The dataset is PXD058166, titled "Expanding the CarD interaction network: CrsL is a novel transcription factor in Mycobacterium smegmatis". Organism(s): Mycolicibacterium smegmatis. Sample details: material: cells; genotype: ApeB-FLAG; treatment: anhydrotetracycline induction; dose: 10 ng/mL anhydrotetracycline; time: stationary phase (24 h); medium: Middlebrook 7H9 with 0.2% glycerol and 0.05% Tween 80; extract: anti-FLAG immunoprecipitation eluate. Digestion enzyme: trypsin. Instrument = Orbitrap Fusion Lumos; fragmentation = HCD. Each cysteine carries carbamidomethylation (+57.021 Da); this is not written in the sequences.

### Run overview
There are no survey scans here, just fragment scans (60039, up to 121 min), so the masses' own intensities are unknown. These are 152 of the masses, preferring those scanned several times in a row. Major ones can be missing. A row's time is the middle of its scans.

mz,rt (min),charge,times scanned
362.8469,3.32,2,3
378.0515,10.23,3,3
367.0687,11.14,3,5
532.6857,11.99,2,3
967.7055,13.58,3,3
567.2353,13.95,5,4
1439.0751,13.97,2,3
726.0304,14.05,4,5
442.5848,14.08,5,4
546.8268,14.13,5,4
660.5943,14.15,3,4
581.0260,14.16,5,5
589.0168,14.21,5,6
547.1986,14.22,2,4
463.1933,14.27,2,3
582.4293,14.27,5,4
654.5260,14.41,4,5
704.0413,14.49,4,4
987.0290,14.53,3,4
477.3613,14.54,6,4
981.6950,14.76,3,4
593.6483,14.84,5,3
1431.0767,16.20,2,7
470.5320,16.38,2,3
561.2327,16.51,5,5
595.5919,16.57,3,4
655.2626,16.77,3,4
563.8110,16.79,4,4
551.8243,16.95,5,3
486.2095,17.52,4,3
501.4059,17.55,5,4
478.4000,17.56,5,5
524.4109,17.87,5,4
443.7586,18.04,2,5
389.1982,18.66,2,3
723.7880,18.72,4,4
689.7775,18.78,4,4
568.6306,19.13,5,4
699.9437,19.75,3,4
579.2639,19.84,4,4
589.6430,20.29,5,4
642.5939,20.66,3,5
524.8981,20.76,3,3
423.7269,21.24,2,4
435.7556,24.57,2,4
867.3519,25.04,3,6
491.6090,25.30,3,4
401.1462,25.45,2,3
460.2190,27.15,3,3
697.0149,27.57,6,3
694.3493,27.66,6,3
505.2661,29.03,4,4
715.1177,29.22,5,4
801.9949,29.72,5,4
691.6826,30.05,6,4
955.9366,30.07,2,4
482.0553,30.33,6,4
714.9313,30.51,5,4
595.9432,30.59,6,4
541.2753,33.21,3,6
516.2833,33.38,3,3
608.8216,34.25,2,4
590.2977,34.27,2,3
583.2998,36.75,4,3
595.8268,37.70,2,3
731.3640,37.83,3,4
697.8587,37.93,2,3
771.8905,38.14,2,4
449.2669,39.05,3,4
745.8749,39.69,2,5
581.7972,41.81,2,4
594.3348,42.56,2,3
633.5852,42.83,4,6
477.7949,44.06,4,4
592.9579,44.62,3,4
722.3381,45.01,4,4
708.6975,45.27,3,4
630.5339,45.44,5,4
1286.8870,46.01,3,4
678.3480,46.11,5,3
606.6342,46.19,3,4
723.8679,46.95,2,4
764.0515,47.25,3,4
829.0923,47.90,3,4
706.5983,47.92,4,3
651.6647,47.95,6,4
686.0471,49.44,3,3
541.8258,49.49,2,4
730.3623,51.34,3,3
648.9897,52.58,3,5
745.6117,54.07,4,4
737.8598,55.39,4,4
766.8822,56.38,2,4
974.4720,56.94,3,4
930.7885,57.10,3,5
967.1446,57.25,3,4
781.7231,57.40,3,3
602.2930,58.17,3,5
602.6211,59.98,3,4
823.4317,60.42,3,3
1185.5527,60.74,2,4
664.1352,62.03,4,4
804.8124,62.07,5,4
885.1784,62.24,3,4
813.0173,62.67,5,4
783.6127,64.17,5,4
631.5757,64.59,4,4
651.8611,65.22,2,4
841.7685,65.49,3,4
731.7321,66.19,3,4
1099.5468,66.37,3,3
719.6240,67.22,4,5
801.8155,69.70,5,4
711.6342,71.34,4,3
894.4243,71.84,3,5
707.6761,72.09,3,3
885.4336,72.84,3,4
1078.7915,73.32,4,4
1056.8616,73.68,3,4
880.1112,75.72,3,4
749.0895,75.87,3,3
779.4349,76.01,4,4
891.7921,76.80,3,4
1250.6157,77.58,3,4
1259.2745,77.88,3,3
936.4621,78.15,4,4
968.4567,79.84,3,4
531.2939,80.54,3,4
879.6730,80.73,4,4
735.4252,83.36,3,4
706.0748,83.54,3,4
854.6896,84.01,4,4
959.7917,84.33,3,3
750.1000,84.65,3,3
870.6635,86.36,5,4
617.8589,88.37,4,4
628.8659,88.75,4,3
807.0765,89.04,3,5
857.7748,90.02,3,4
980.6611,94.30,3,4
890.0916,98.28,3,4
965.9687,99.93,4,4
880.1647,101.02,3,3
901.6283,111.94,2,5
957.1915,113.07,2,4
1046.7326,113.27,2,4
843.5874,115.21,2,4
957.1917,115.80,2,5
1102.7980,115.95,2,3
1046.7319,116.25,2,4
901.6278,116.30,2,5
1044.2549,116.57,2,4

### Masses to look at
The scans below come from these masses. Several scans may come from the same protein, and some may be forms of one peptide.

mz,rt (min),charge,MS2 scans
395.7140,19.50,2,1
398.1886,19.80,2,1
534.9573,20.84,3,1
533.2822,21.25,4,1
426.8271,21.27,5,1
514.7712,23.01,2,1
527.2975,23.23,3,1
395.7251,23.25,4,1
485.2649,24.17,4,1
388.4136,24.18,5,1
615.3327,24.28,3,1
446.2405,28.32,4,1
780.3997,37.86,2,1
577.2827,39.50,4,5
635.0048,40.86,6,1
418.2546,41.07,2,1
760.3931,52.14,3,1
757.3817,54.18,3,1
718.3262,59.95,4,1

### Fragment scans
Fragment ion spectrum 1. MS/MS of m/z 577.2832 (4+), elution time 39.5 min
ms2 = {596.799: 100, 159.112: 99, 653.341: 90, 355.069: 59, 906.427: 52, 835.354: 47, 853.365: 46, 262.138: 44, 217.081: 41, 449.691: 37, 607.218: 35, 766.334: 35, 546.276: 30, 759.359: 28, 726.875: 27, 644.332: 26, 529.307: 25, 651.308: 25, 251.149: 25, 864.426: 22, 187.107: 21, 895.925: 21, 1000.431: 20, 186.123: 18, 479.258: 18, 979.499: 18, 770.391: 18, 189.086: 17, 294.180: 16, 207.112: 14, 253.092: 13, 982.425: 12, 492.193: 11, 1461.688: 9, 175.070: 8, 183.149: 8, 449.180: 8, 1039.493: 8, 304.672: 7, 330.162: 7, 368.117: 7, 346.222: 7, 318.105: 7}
Possible identities: {"HLLDGDDSFLTGKFDDERPK as its M+1 isotope": 0.99}
Explained peaks:
529.307 y4+
644.332 y5+ +D
759.359 y6+ +D
906.427 y7+ +F
546.276 y9++ +GK
596.799 y10++ +T
653.341 y11++ +L
726.875 y12++ +F
770.391 y13++ +S
251.149 b2+ +HL
479.258 b4+ +LD
651.308 b6+ +GD
766.334 b7+ +D
853.365 b8+ +S
1000.431 b9+ +F
346.222 b3-H2O+
835.354 b8-H2O+
982.425 b9-H2O+
186.123 GK internal

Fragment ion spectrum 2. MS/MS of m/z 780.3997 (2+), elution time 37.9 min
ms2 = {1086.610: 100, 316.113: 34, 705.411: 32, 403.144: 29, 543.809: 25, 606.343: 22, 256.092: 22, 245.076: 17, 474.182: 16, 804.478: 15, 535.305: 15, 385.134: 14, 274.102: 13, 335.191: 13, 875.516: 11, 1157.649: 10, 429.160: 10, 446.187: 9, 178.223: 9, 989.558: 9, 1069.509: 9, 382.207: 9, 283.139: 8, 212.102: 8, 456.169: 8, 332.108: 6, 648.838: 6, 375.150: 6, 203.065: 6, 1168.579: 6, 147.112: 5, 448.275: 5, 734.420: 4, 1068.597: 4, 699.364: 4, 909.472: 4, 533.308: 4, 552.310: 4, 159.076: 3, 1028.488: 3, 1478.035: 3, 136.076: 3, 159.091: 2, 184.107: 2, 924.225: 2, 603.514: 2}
Possible identities: {"ASDEAPNAVVASITSK": 0.99}
Explained peaks:
147.112 y1+ +K
335.191 y3+ +TS
448.275 y4+ +I
535.305 y5+ +S
606.343 y6+ +A
705.411 y7+ +V
804.478 y8+ +V
875.516 y9+ +A
989.558 y10+ +N
1086.610 y11+ +P
543.809 y11++
1157.649 y12+ +A
159.076 b2+ +AS
274.102 b3+ +D
403.144 b4+ +E
474.182 b5+ +A
1068.597 y11-H2O+
256.092 b3-H2O+
385.134 b4-H2O+
456.169 b5-H2O+
375.150 a4+
446.187 a5+
184.107 PN-CO internal
203.065 SD internal
212.102 PN internal
245.076 DE internal
283.139 APN internal
316.113 DEA internal
332.108 SDE internal
382.207 PNAV internal
552.310 PNAVVA internal

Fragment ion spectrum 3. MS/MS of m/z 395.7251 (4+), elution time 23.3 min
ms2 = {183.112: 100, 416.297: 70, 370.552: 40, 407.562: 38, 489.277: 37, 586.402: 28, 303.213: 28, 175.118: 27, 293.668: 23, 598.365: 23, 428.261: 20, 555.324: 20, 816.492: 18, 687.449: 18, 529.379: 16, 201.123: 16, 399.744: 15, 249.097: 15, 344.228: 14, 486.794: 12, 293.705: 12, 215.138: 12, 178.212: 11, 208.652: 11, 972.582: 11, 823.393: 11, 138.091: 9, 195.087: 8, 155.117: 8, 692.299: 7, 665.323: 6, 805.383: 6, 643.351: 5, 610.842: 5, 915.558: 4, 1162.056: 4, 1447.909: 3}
Possible identities: {"EVLEHGVETGIIKR": 0.99}
Explained peaks:
175.118 y1+ +R
303.213 y2+ +K
416.297 y3+ +I
208.652 y3++
529.379 y4+ +I
586.402 y5+ +G
293.705 y5++
687.449 y6+ +T
344.228 y6++
816.492 y7+ +E
915.558 y8+ +V
972.582 y9+ +G
486.794 y9++
555.324 y10++ +H
370.552 y10+++
665.323 b6+
399.744 y7-H2O++
610.842 y11-H2O++
201.123 a2+
195.087 HG internal

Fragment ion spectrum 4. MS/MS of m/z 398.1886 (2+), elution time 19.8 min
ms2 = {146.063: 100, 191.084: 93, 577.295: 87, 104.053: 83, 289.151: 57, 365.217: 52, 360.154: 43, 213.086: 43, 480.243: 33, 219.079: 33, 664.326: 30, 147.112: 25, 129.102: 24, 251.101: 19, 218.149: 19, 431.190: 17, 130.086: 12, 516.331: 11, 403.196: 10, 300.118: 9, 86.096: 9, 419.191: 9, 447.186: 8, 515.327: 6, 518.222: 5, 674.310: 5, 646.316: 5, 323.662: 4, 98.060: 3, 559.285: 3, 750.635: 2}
Possible identities: {"MSPDFAK": 0.99}
Explained peaks:
147.112 y1+ +K
218.149 y2+ +A
365.217 y3+ +F
480.243 y4+ +D
577.295 y5+ +P
289.151 y5++
664.326 y6+ +S
219.079 b2+ +MS
129.102 y1-H2O+
130.086 y1-NH3+
559.285 y5-H2O+
646.316 y6-H2O+
323.662 y6-H2O++
191.084 a2+
213.086 PD internal
300.118 SPD internal
360.154 PDF internal
431.190 PDFA internal
447.186 SPDF internal
104.053 imm(M)

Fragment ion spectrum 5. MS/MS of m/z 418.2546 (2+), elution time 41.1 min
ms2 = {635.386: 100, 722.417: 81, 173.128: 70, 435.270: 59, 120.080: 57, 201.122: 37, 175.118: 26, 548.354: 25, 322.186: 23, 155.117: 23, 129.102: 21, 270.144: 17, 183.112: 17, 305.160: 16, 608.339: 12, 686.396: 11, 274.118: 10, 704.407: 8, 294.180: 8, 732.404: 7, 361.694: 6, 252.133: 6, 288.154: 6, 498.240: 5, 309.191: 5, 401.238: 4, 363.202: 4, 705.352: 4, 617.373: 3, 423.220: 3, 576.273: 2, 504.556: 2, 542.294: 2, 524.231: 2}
Possible identities: {"LSSLLFR": 0.99}
Explained peaks:
175.118 y1+ +R
322.186 y2+ +F
435.270 y3+ +L
548.354 y4+ +L
635.386 y5+ +S
722.417 y6+ +S
201.122 b2+ +LS
288.154 b3+ +S
401.238 b4+ +L
305.160 y2-NH3+
617.373 y5-H2O+
309.191 y5-H2O++
704.407 y6-H2O+
183.112 b2-H2O+
270.144 b3-H2O+
173.128 a2+
120.080 imm(F)

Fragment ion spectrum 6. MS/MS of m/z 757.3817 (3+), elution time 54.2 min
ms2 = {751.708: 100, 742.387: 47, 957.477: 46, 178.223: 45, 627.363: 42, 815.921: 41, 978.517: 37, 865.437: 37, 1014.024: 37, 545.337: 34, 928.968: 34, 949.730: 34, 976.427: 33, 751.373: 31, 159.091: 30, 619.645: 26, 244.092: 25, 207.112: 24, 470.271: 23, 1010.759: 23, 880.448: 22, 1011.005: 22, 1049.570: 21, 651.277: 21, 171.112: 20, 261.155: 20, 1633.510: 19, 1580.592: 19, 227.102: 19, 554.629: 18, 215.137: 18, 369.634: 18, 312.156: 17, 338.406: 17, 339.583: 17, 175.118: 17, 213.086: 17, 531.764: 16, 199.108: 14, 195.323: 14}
Possible identities: {"QDLGPEFDDLREPLQELQK": 0.90}
Explained peaks:
627.363 y10++
742.387 y12++ +DD
815.921 y13++ +F
880.448 y14++ +E
928.968 y15++ +P
957.477 y16++ +G
1014.024 y17++ +L
244.092 b2+ +QD
751.373 precursor-H2O+++
751.708 precursor-NH3+++

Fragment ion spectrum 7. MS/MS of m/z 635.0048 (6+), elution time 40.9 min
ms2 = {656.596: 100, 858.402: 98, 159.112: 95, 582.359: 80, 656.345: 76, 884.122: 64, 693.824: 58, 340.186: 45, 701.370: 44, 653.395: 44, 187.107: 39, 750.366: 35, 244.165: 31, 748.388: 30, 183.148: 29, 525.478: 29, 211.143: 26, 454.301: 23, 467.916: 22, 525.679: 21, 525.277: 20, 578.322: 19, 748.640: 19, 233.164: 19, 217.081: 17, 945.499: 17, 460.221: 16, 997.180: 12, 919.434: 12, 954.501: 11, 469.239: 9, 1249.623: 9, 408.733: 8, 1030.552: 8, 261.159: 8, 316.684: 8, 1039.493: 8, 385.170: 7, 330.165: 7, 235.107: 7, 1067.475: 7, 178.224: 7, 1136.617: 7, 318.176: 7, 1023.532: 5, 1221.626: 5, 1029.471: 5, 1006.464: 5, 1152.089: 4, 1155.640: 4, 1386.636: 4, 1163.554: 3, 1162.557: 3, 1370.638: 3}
Possible identities: {"RLPHGAYVELHQPLGPVDEHGHPIPLEYAGAPLPK": 0.90}
Explained peaks:
244.165 y2+ +PK
454.301 y4+ +PL
582.359 y6+ +GA
653.395 y7+ +A
408.733 y8++ +Y
945.499 y9+ +E
1155.640 y11+ +PL
578.322 y11++
316.684 b6++
1023.532 b9+ +YVE
1136.617 b10+ +L
701.370 b12++ +HQ
467.916 b12+++
1152.089 b21++
884.122 b24+++ +HPI
997.180 b27+++ +PLE
340.186 PLE internal

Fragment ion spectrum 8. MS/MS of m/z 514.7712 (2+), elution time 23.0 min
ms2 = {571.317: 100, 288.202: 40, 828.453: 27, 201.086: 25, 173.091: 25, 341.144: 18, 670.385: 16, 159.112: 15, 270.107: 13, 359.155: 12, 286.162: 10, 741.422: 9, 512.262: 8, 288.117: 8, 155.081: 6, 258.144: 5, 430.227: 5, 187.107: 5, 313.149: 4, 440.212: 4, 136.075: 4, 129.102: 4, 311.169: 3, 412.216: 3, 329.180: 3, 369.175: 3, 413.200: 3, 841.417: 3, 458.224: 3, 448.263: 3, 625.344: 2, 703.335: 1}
Possible identities: {"AESAVPADLR": 0.99}
Explained peaks:
288.202 y2+ +LR
571.317 y5+ +PAD
286.162 y5++
670.385 y6+ +V
741.422 y7+ +A
828.453 y8+ +S
201.086 b2+ +AE
288.117 b3+ +S
359.155 b4+ +A
458.224 b5+ +V
270.107 b3-H2O+
341.144 b4-H2O+
440.212 b5-H2O+
173.091 a2+
430.227 a5+
258.144 SAV internal

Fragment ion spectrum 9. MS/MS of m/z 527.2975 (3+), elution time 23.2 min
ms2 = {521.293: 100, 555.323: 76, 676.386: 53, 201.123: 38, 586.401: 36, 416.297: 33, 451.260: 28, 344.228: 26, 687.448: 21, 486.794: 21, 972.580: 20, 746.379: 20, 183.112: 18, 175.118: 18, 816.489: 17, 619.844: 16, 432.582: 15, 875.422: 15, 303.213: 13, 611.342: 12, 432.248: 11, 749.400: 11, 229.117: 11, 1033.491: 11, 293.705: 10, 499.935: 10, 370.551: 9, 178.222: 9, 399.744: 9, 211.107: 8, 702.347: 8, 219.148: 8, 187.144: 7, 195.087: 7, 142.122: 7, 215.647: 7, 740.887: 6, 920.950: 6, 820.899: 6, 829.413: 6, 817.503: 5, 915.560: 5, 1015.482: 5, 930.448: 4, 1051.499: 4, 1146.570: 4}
Same neutral mass as scan 3, at another charge and at about the same time. Shared peaks include that scan's y5++, y6+, y6++, y7+, y8+, y9+, y9++ and y10++.
Possible identities: {"EVLEHGVETGIIKR": 0.99}
Explained peaks:
175.118 y1+ +R
303.213 y2+ +K
416.297 y3+ +I
586.401 y5+ +GI
293.705 y5++
687.448 y6+ +T
344.228 y6++
816.489 y7+ +E
915.560 y8+ +V
972.580 y9+ +G
486.794 y9++
555.323 y10++ +H
619.844 y11++ +E
676.386 y12++ +L
451.260 y12+++
229.117 b2+ +EV
1051.499 b10+
399.744 y7-H2O++
211.107 b2-H2O+
746.379 b7-H2O+
875.422 b8-H2O+
1033.491 b10-H2O+
1146.570 b11-H2O+
201.123 a2+
521.293 precursor-H2O+++
195.087 HG internal

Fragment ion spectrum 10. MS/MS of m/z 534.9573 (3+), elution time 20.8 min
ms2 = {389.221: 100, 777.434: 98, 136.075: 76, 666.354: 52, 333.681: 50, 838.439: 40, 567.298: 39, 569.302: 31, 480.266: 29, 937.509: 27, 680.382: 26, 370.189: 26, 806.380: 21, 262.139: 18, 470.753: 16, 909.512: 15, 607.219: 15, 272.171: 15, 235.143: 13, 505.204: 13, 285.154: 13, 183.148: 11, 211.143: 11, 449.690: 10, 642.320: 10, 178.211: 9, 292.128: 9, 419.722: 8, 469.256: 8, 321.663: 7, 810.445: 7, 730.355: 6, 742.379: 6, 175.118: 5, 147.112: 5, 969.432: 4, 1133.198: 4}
Possible identities: {"SARTEPPVVPPAEPR": 0.99}
Explained peaks:
175.118 y1+ +R
272.171 y2+ +P
569.302 y5+ +PAE
285.154 y5++
666.354 y6+ +P
333.681 y6++
642.320 b6+
321.663 b6++
370.189 b7++ +P
838.439 b8+ +V
419.722 b8++
937.509 b9+ +V
469.256 b9++
810.445 a8+
909.512 a9+

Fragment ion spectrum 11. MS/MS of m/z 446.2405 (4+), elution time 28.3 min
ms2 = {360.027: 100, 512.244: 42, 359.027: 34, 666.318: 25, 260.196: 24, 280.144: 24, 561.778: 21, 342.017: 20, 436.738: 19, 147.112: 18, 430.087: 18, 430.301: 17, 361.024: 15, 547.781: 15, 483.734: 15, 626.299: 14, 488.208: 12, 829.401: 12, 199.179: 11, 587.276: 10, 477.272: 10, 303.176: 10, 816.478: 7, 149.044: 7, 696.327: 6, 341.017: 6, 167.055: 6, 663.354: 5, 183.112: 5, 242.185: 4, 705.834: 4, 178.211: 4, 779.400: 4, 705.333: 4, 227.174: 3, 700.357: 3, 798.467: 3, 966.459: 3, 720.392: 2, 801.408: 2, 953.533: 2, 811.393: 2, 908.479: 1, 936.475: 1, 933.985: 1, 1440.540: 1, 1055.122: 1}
Possible identities: {"SDREVLEHGVETGIIK": 0.99}
Explained peaks:
147.112 y1+ +K
260.196 y2+ +I
430.301 y4+ +GI
816.478 y8+
953.533 y9+ +H
477.272 y9++
488.208 b4+
587.276 b5+ +V
700.357 b6+ +L
829.401 b7+ +E
966.459 b8+ +H
483.734 b8++
512.244 b9++ +G
561.778 b10++ +V
626.299 b11++ +E
705.333 b13++ +TG
242.185 y2-H2O+
798.467 y8-H2O+
811.393 b7-H2O+
696.327 b13-H2O++
801.408 a7+
705.834 b13++ isotope

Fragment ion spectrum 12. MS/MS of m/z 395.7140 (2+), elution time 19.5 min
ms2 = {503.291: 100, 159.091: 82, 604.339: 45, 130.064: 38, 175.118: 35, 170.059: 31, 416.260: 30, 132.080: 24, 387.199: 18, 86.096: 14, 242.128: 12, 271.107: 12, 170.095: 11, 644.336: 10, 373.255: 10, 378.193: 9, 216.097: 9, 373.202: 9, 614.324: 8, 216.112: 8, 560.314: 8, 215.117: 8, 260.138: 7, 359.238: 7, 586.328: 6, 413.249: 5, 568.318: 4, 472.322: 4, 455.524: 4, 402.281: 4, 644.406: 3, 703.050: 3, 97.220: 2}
Possible identities: {"WTSGALR": 0.95}
Explained peaks:
175.118 y1+ +R
359.238 y3+ +AL
416.260 y4+ +G
503.291 y5+ +S
604.339 y6+ +T
586.328 y6-H2O+
260.138 a2+
387.199 precursor-NH3++
216.097 SGA internal
86.096 imm(L/I)
159.091 imm(W)
Probably mixed in: KGQVMTAVVVR (3+, m/z 396.57): y3+ 373.255, b4+ 413.249, y4+ 472.322, y6+ 644.406

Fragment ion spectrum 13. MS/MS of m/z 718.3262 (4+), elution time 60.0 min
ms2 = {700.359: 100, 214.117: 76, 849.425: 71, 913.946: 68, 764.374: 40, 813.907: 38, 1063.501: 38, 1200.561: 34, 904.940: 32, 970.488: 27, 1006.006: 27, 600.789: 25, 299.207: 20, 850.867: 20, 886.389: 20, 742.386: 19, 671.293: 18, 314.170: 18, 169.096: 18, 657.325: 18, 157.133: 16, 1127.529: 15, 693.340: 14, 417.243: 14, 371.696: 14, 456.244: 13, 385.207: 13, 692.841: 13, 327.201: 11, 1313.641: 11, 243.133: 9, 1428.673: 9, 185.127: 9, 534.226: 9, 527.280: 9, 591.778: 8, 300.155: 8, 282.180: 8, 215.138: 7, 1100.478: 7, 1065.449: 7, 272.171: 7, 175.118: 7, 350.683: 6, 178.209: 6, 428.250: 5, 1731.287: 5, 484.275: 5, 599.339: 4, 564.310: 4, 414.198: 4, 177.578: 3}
Possible identities: {"RFDDYRPFEDPFDAPMEPPFEPR": 0.90}
Explained peaks:
175.118 y1+ +R
272.171 y2+ +P
742.386 y6+
371.696 y6++
534.226 b4+
671.293 b10++
850.867 b13++ +PFD
886.389 b14++ +A
Probably mixed in: AAALEAVVDLHTFDPADLER (3+, m/z 718.37): b3+ 214.117, b4+ 327.201, y3+ 417.243, b5+ 456.244, b6+ 527.280, y6+ 700.359, y9+ 1063.501, y10+ 1200.561, y11+ 1313.641, y12+ 1428.673

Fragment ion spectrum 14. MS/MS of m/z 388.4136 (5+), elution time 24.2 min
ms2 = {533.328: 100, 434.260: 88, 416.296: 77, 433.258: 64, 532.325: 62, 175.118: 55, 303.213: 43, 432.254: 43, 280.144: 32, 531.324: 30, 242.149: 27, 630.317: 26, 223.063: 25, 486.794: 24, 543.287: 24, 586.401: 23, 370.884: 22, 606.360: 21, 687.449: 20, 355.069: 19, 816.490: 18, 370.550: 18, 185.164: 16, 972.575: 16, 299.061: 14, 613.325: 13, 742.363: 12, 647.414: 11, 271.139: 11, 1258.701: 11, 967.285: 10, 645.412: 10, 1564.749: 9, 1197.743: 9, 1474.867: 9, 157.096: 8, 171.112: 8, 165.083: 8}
Against scan 11, this peptide measures about 156.10 Da heavier. Shifted by that mass: that scan's y1+ to 303.213 (y2+ here), y2+ to 416.296 (y3+ here), y4+ to 586.401 (y5+ here), y8+ to 972.575 (y9+ here).
Possible identities: {"SDREVLEHGVETGIIKR": 0.99}
Explained peaks:
175.118 y1+ +R
303.213 y2+ +K
416.296 y3+ +I
586.401 y5+ +GI
687.449 y6+ +T
816.490 y7+ +E
972.575 y9+ +GV
486.794 y9++
370.550 y10+++ +H
370.884 y10+++ isotope

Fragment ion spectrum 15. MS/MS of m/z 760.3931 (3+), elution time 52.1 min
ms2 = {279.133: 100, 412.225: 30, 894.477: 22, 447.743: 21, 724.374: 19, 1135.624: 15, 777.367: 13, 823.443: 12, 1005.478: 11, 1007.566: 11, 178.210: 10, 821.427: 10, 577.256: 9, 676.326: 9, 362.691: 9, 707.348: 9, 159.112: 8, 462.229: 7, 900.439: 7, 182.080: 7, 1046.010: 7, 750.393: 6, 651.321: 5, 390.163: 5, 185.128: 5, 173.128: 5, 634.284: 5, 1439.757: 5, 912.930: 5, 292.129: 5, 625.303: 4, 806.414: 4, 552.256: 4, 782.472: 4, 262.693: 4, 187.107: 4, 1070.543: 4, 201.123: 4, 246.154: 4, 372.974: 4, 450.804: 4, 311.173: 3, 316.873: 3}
Possible identities: {"ALDKLGIAYETVDITVDSEAR": 0.90}
Explained peaks:
246.154 y2+ +AR
462.229 y4+ +SE
577.256 y5+ +D
676.326 y6+ +V
777.367 y7+ +T
1005.478 y9+ +DI
185.128 b2+ +AL
782.472 b8+

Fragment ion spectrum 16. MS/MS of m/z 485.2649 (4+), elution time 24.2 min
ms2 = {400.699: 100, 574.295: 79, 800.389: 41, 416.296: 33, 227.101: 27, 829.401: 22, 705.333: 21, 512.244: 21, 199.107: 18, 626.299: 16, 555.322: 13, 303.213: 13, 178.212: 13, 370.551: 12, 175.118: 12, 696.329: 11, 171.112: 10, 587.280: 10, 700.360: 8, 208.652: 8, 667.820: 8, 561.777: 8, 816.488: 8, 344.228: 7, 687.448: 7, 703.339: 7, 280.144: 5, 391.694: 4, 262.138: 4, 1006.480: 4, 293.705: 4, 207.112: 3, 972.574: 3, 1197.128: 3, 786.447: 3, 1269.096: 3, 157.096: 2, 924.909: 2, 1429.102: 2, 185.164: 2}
The same neutral mass as scan 14, in a different charge state and at about the same time. Recurring here: scan 14's y1+, y2+, y3+, y6+, y7+, y9+ and y10+++.
Possible identities: {"SDREVLEHGVETGIIKR": 0.99}
Explained peaks:
175.118 y1+ +R
303.213 y2+ +K
416.296 y3+ +I
208.652 y3++
293.705 y5++ +GI
687.448 y6+ +T
344.228 y6++
816.488 y7+ +E
972.574 y9+ +GV
555.322 y10++ +H
370.551 y10+++
587.280 b5+
700.360 b6+ +L
829.401 b7+ +E
512.244 b9++ +HG
561.777 b10++ +V
626.299 b11++ +E
705.333 b13++ +TG
667.820 b12-H2O++
696.329 b13-H2O++
157.096 GV internal
171.112 GI internal

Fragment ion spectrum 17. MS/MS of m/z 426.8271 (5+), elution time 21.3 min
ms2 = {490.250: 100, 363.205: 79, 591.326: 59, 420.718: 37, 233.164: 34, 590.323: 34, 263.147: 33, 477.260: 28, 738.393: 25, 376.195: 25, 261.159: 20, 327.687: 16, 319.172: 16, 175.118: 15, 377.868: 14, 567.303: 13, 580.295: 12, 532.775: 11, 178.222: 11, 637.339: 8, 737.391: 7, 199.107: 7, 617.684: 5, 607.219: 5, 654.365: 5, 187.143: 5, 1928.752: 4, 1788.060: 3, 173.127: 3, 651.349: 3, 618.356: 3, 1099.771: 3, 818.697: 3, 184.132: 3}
Possible identities: {"RPRDPELDPTLDAPERPR": 0.90}
Explained peaks:
175.118 y1+ +R
654.365 y5+
327.687 y5++
363.205 y6++ +A
420.718 y7++ +D
477.260 y8++ +L
263.147 b4++
376.195 b6++ +PE
490.250 b8++ +LD
637.339 y5-NH3+
319.172 y5-NH3++
567.303 y10-H2O++
580.295 b10-H2O++
199.107 PT internal

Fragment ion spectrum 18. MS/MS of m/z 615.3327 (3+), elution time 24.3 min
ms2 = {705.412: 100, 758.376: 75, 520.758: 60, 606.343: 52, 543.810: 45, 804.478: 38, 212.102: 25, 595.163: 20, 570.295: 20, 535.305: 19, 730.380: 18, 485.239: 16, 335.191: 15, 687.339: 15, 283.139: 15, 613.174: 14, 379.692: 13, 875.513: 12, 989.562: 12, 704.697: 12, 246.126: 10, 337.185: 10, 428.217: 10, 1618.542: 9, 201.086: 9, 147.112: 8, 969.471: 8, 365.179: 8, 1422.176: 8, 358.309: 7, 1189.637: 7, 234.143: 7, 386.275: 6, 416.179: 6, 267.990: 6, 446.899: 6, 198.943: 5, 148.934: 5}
Relative to scan 2, this peptide measures about 284.19 Da heavier. Recurring here: that scan's y3+, y5+, y6+, y7+, y8+, y9+, y10+ and y11++. Moved by the same mass: that scan's b4+ to 687.339 (b6+ here), b5+ to 758.376 (b7+ here).
Possible identities: {"KRASDEAPNAVVASITSK": 0.99}
Explained peaks:
147.112 y1+ +K
234.143 y2+ +S
335.191 y3+ +T
535.305 y5+ +SI
606.343 y6+ +A
705.412 y7+ +V
804.478 y8+ +V
875.513 y9+ +A
989.562 y10+ +N
543.810 y11++ +P
687.339 b6+
758.376 b7+ +A
379.692 b7++
428.217 b8++ +P
969.471 b9+ +N
485.239 b9++
520.758 b10++ +A
570.295 b11++ +V
730.380 a7+
201.086 EA internal
212.102 PN internal
283.139 APN internal

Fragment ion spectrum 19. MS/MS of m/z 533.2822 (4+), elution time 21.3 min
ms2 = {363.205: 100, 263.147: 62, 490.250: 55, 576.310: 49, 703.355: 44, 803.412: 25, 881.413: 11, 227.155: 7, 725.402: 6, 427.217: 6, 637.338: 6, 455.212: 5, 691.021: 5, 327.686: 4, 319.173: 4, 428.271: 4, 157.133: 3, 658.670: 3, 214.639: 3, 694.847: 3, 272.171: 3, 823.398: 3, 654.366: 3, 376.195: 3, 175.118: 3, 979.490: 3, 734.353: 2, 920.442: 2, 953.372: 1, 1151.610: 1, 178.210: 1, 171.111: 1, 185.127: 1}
The same neutral mass as scan 17, at another charge and at about the same time. Shared peaks include that scan's b4++, b6++, b8++, y1+, y5+, y5++ and y6++.
Possible identities: {"RPRDPELDPTLDAPERPR": 0.99}
Explained peaks:
175.118 y1+ +R
272.171 y2+ +P
428.271 y3+ +R
214.639 y3++
654.366 y5+ +PE
327.686 y5++
725.402 y6+ +A
363.205 y6++
1151.610 y10+
576.310 y10++
803.412 y14++
658.670 y17+++ +PRD
263.147 b4++
376.195 b6++ +PE
979.490 b8+ +LD
490.250 b8++
703.355 b12++
637.338 y5-NH3+
319.173 y5-NH3++
823.398 y7-NH3+
734.353 b6-NH3+
694.847 b12-NH3++
427.217 LDPT internal
455.212 DPEL internal

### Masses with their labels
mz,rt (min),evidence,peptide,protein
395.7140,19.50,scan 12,WTSGALR,tatB
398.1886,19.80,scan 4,MSPDFAK,Cytochrome bc1 complex cytochrome b subunit (A0R052)
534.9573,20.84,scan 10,SARTEPPVVPPAEPR,DUF6542 domain-containing protein (I7FJM2)
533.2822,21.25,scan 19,RPRDPELDPTLDAPERPR,DUF6542 domain-containing protein (I7FJM2)
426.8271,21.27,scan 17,RPRDPELDPTLDAPERPR,DUF6542 domain-containing protein (I7FJM2)
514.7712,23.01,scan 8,AESAVPADLR,DUF6542 domain-containing protein (I7FJM2)
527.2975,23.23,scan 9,EVLEHGVETGIIKR,Cytochrome bc1 complex cytochrome b subunit (A0R052)
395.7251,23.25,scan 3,EVLEHGVETGIIKR,Cytochrome bc1 complex cytochrome b subunit (A0R052)
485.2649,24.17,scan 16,SDREVLEHGVETGIIKR,Cytochrome bc1 complex cytochrome b subunit (A0R052)
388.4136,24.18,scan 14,SDREVLEHGVETGIIKR,Cytochrome bc1 complex cytochrome b subunit (A0R052)
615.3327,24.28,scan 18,KRASDEAPNAVVASITSK,DUF6542 domain-containing protein (I7FJM2)
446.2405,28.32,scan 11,SDREVLEHGVETGIIK,Cytochrome bc1 complex cytochrome b subunit (A0R052)
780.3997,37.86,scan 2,ASDEAPNAVVASITSK,DUF6542 domain-containing protein (I7FJM2)
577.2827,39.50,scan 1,HLLDGDDSFLTGKFDDERPK as its M+1 isotope,tatB
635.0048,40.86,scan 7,RLPHGAYVELHQPLGPVDEHGHPIPLEYAGAPLPK,Cytochrome bc1 complex cytochrome b subunit (A0R052)
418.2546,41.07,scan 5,LSSLLFR,DUF6542 domain-containing protein (I7FJM2)
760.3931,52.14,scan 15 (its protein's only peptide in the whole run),ALDKLGIAYETVDITVDSEAR,nrdH (rests on one peptide)
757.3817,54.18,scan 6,QDLGPEFDDLREPLQELQK,tatB
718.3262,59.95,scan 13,RFDDYRPFEDPFDAPMEPPFEPR,DUF6542 domain-containing protein (I7FJM2)

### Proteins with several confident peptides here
- Scans 1, 6 and 12: 3 peptides of Sec-independent protein translocase protein TatB (tatB, A0R2D1). These scans cover residues 32-38, 53-71 and 84-103 of its 132 residues.
- Scans 2, 5, 8, 10, 13, 17, 18 and 19: 7 peptides of DUF6542 domain-containing protein (MSMEI_5086, I7FJM2). These scans cover residues 6-15, 160-184, 256-273, 277-291 and 324-346 of its 391 residues.
- Scans 3, 4, 7, 9, 11, 14 and 16: 5 peptides of Cytochrome bc1 complex cytochrome b subunit (MSMEG_4263, A0R052). These scans cover residues 1-7 and 436-486 of its 546 residues.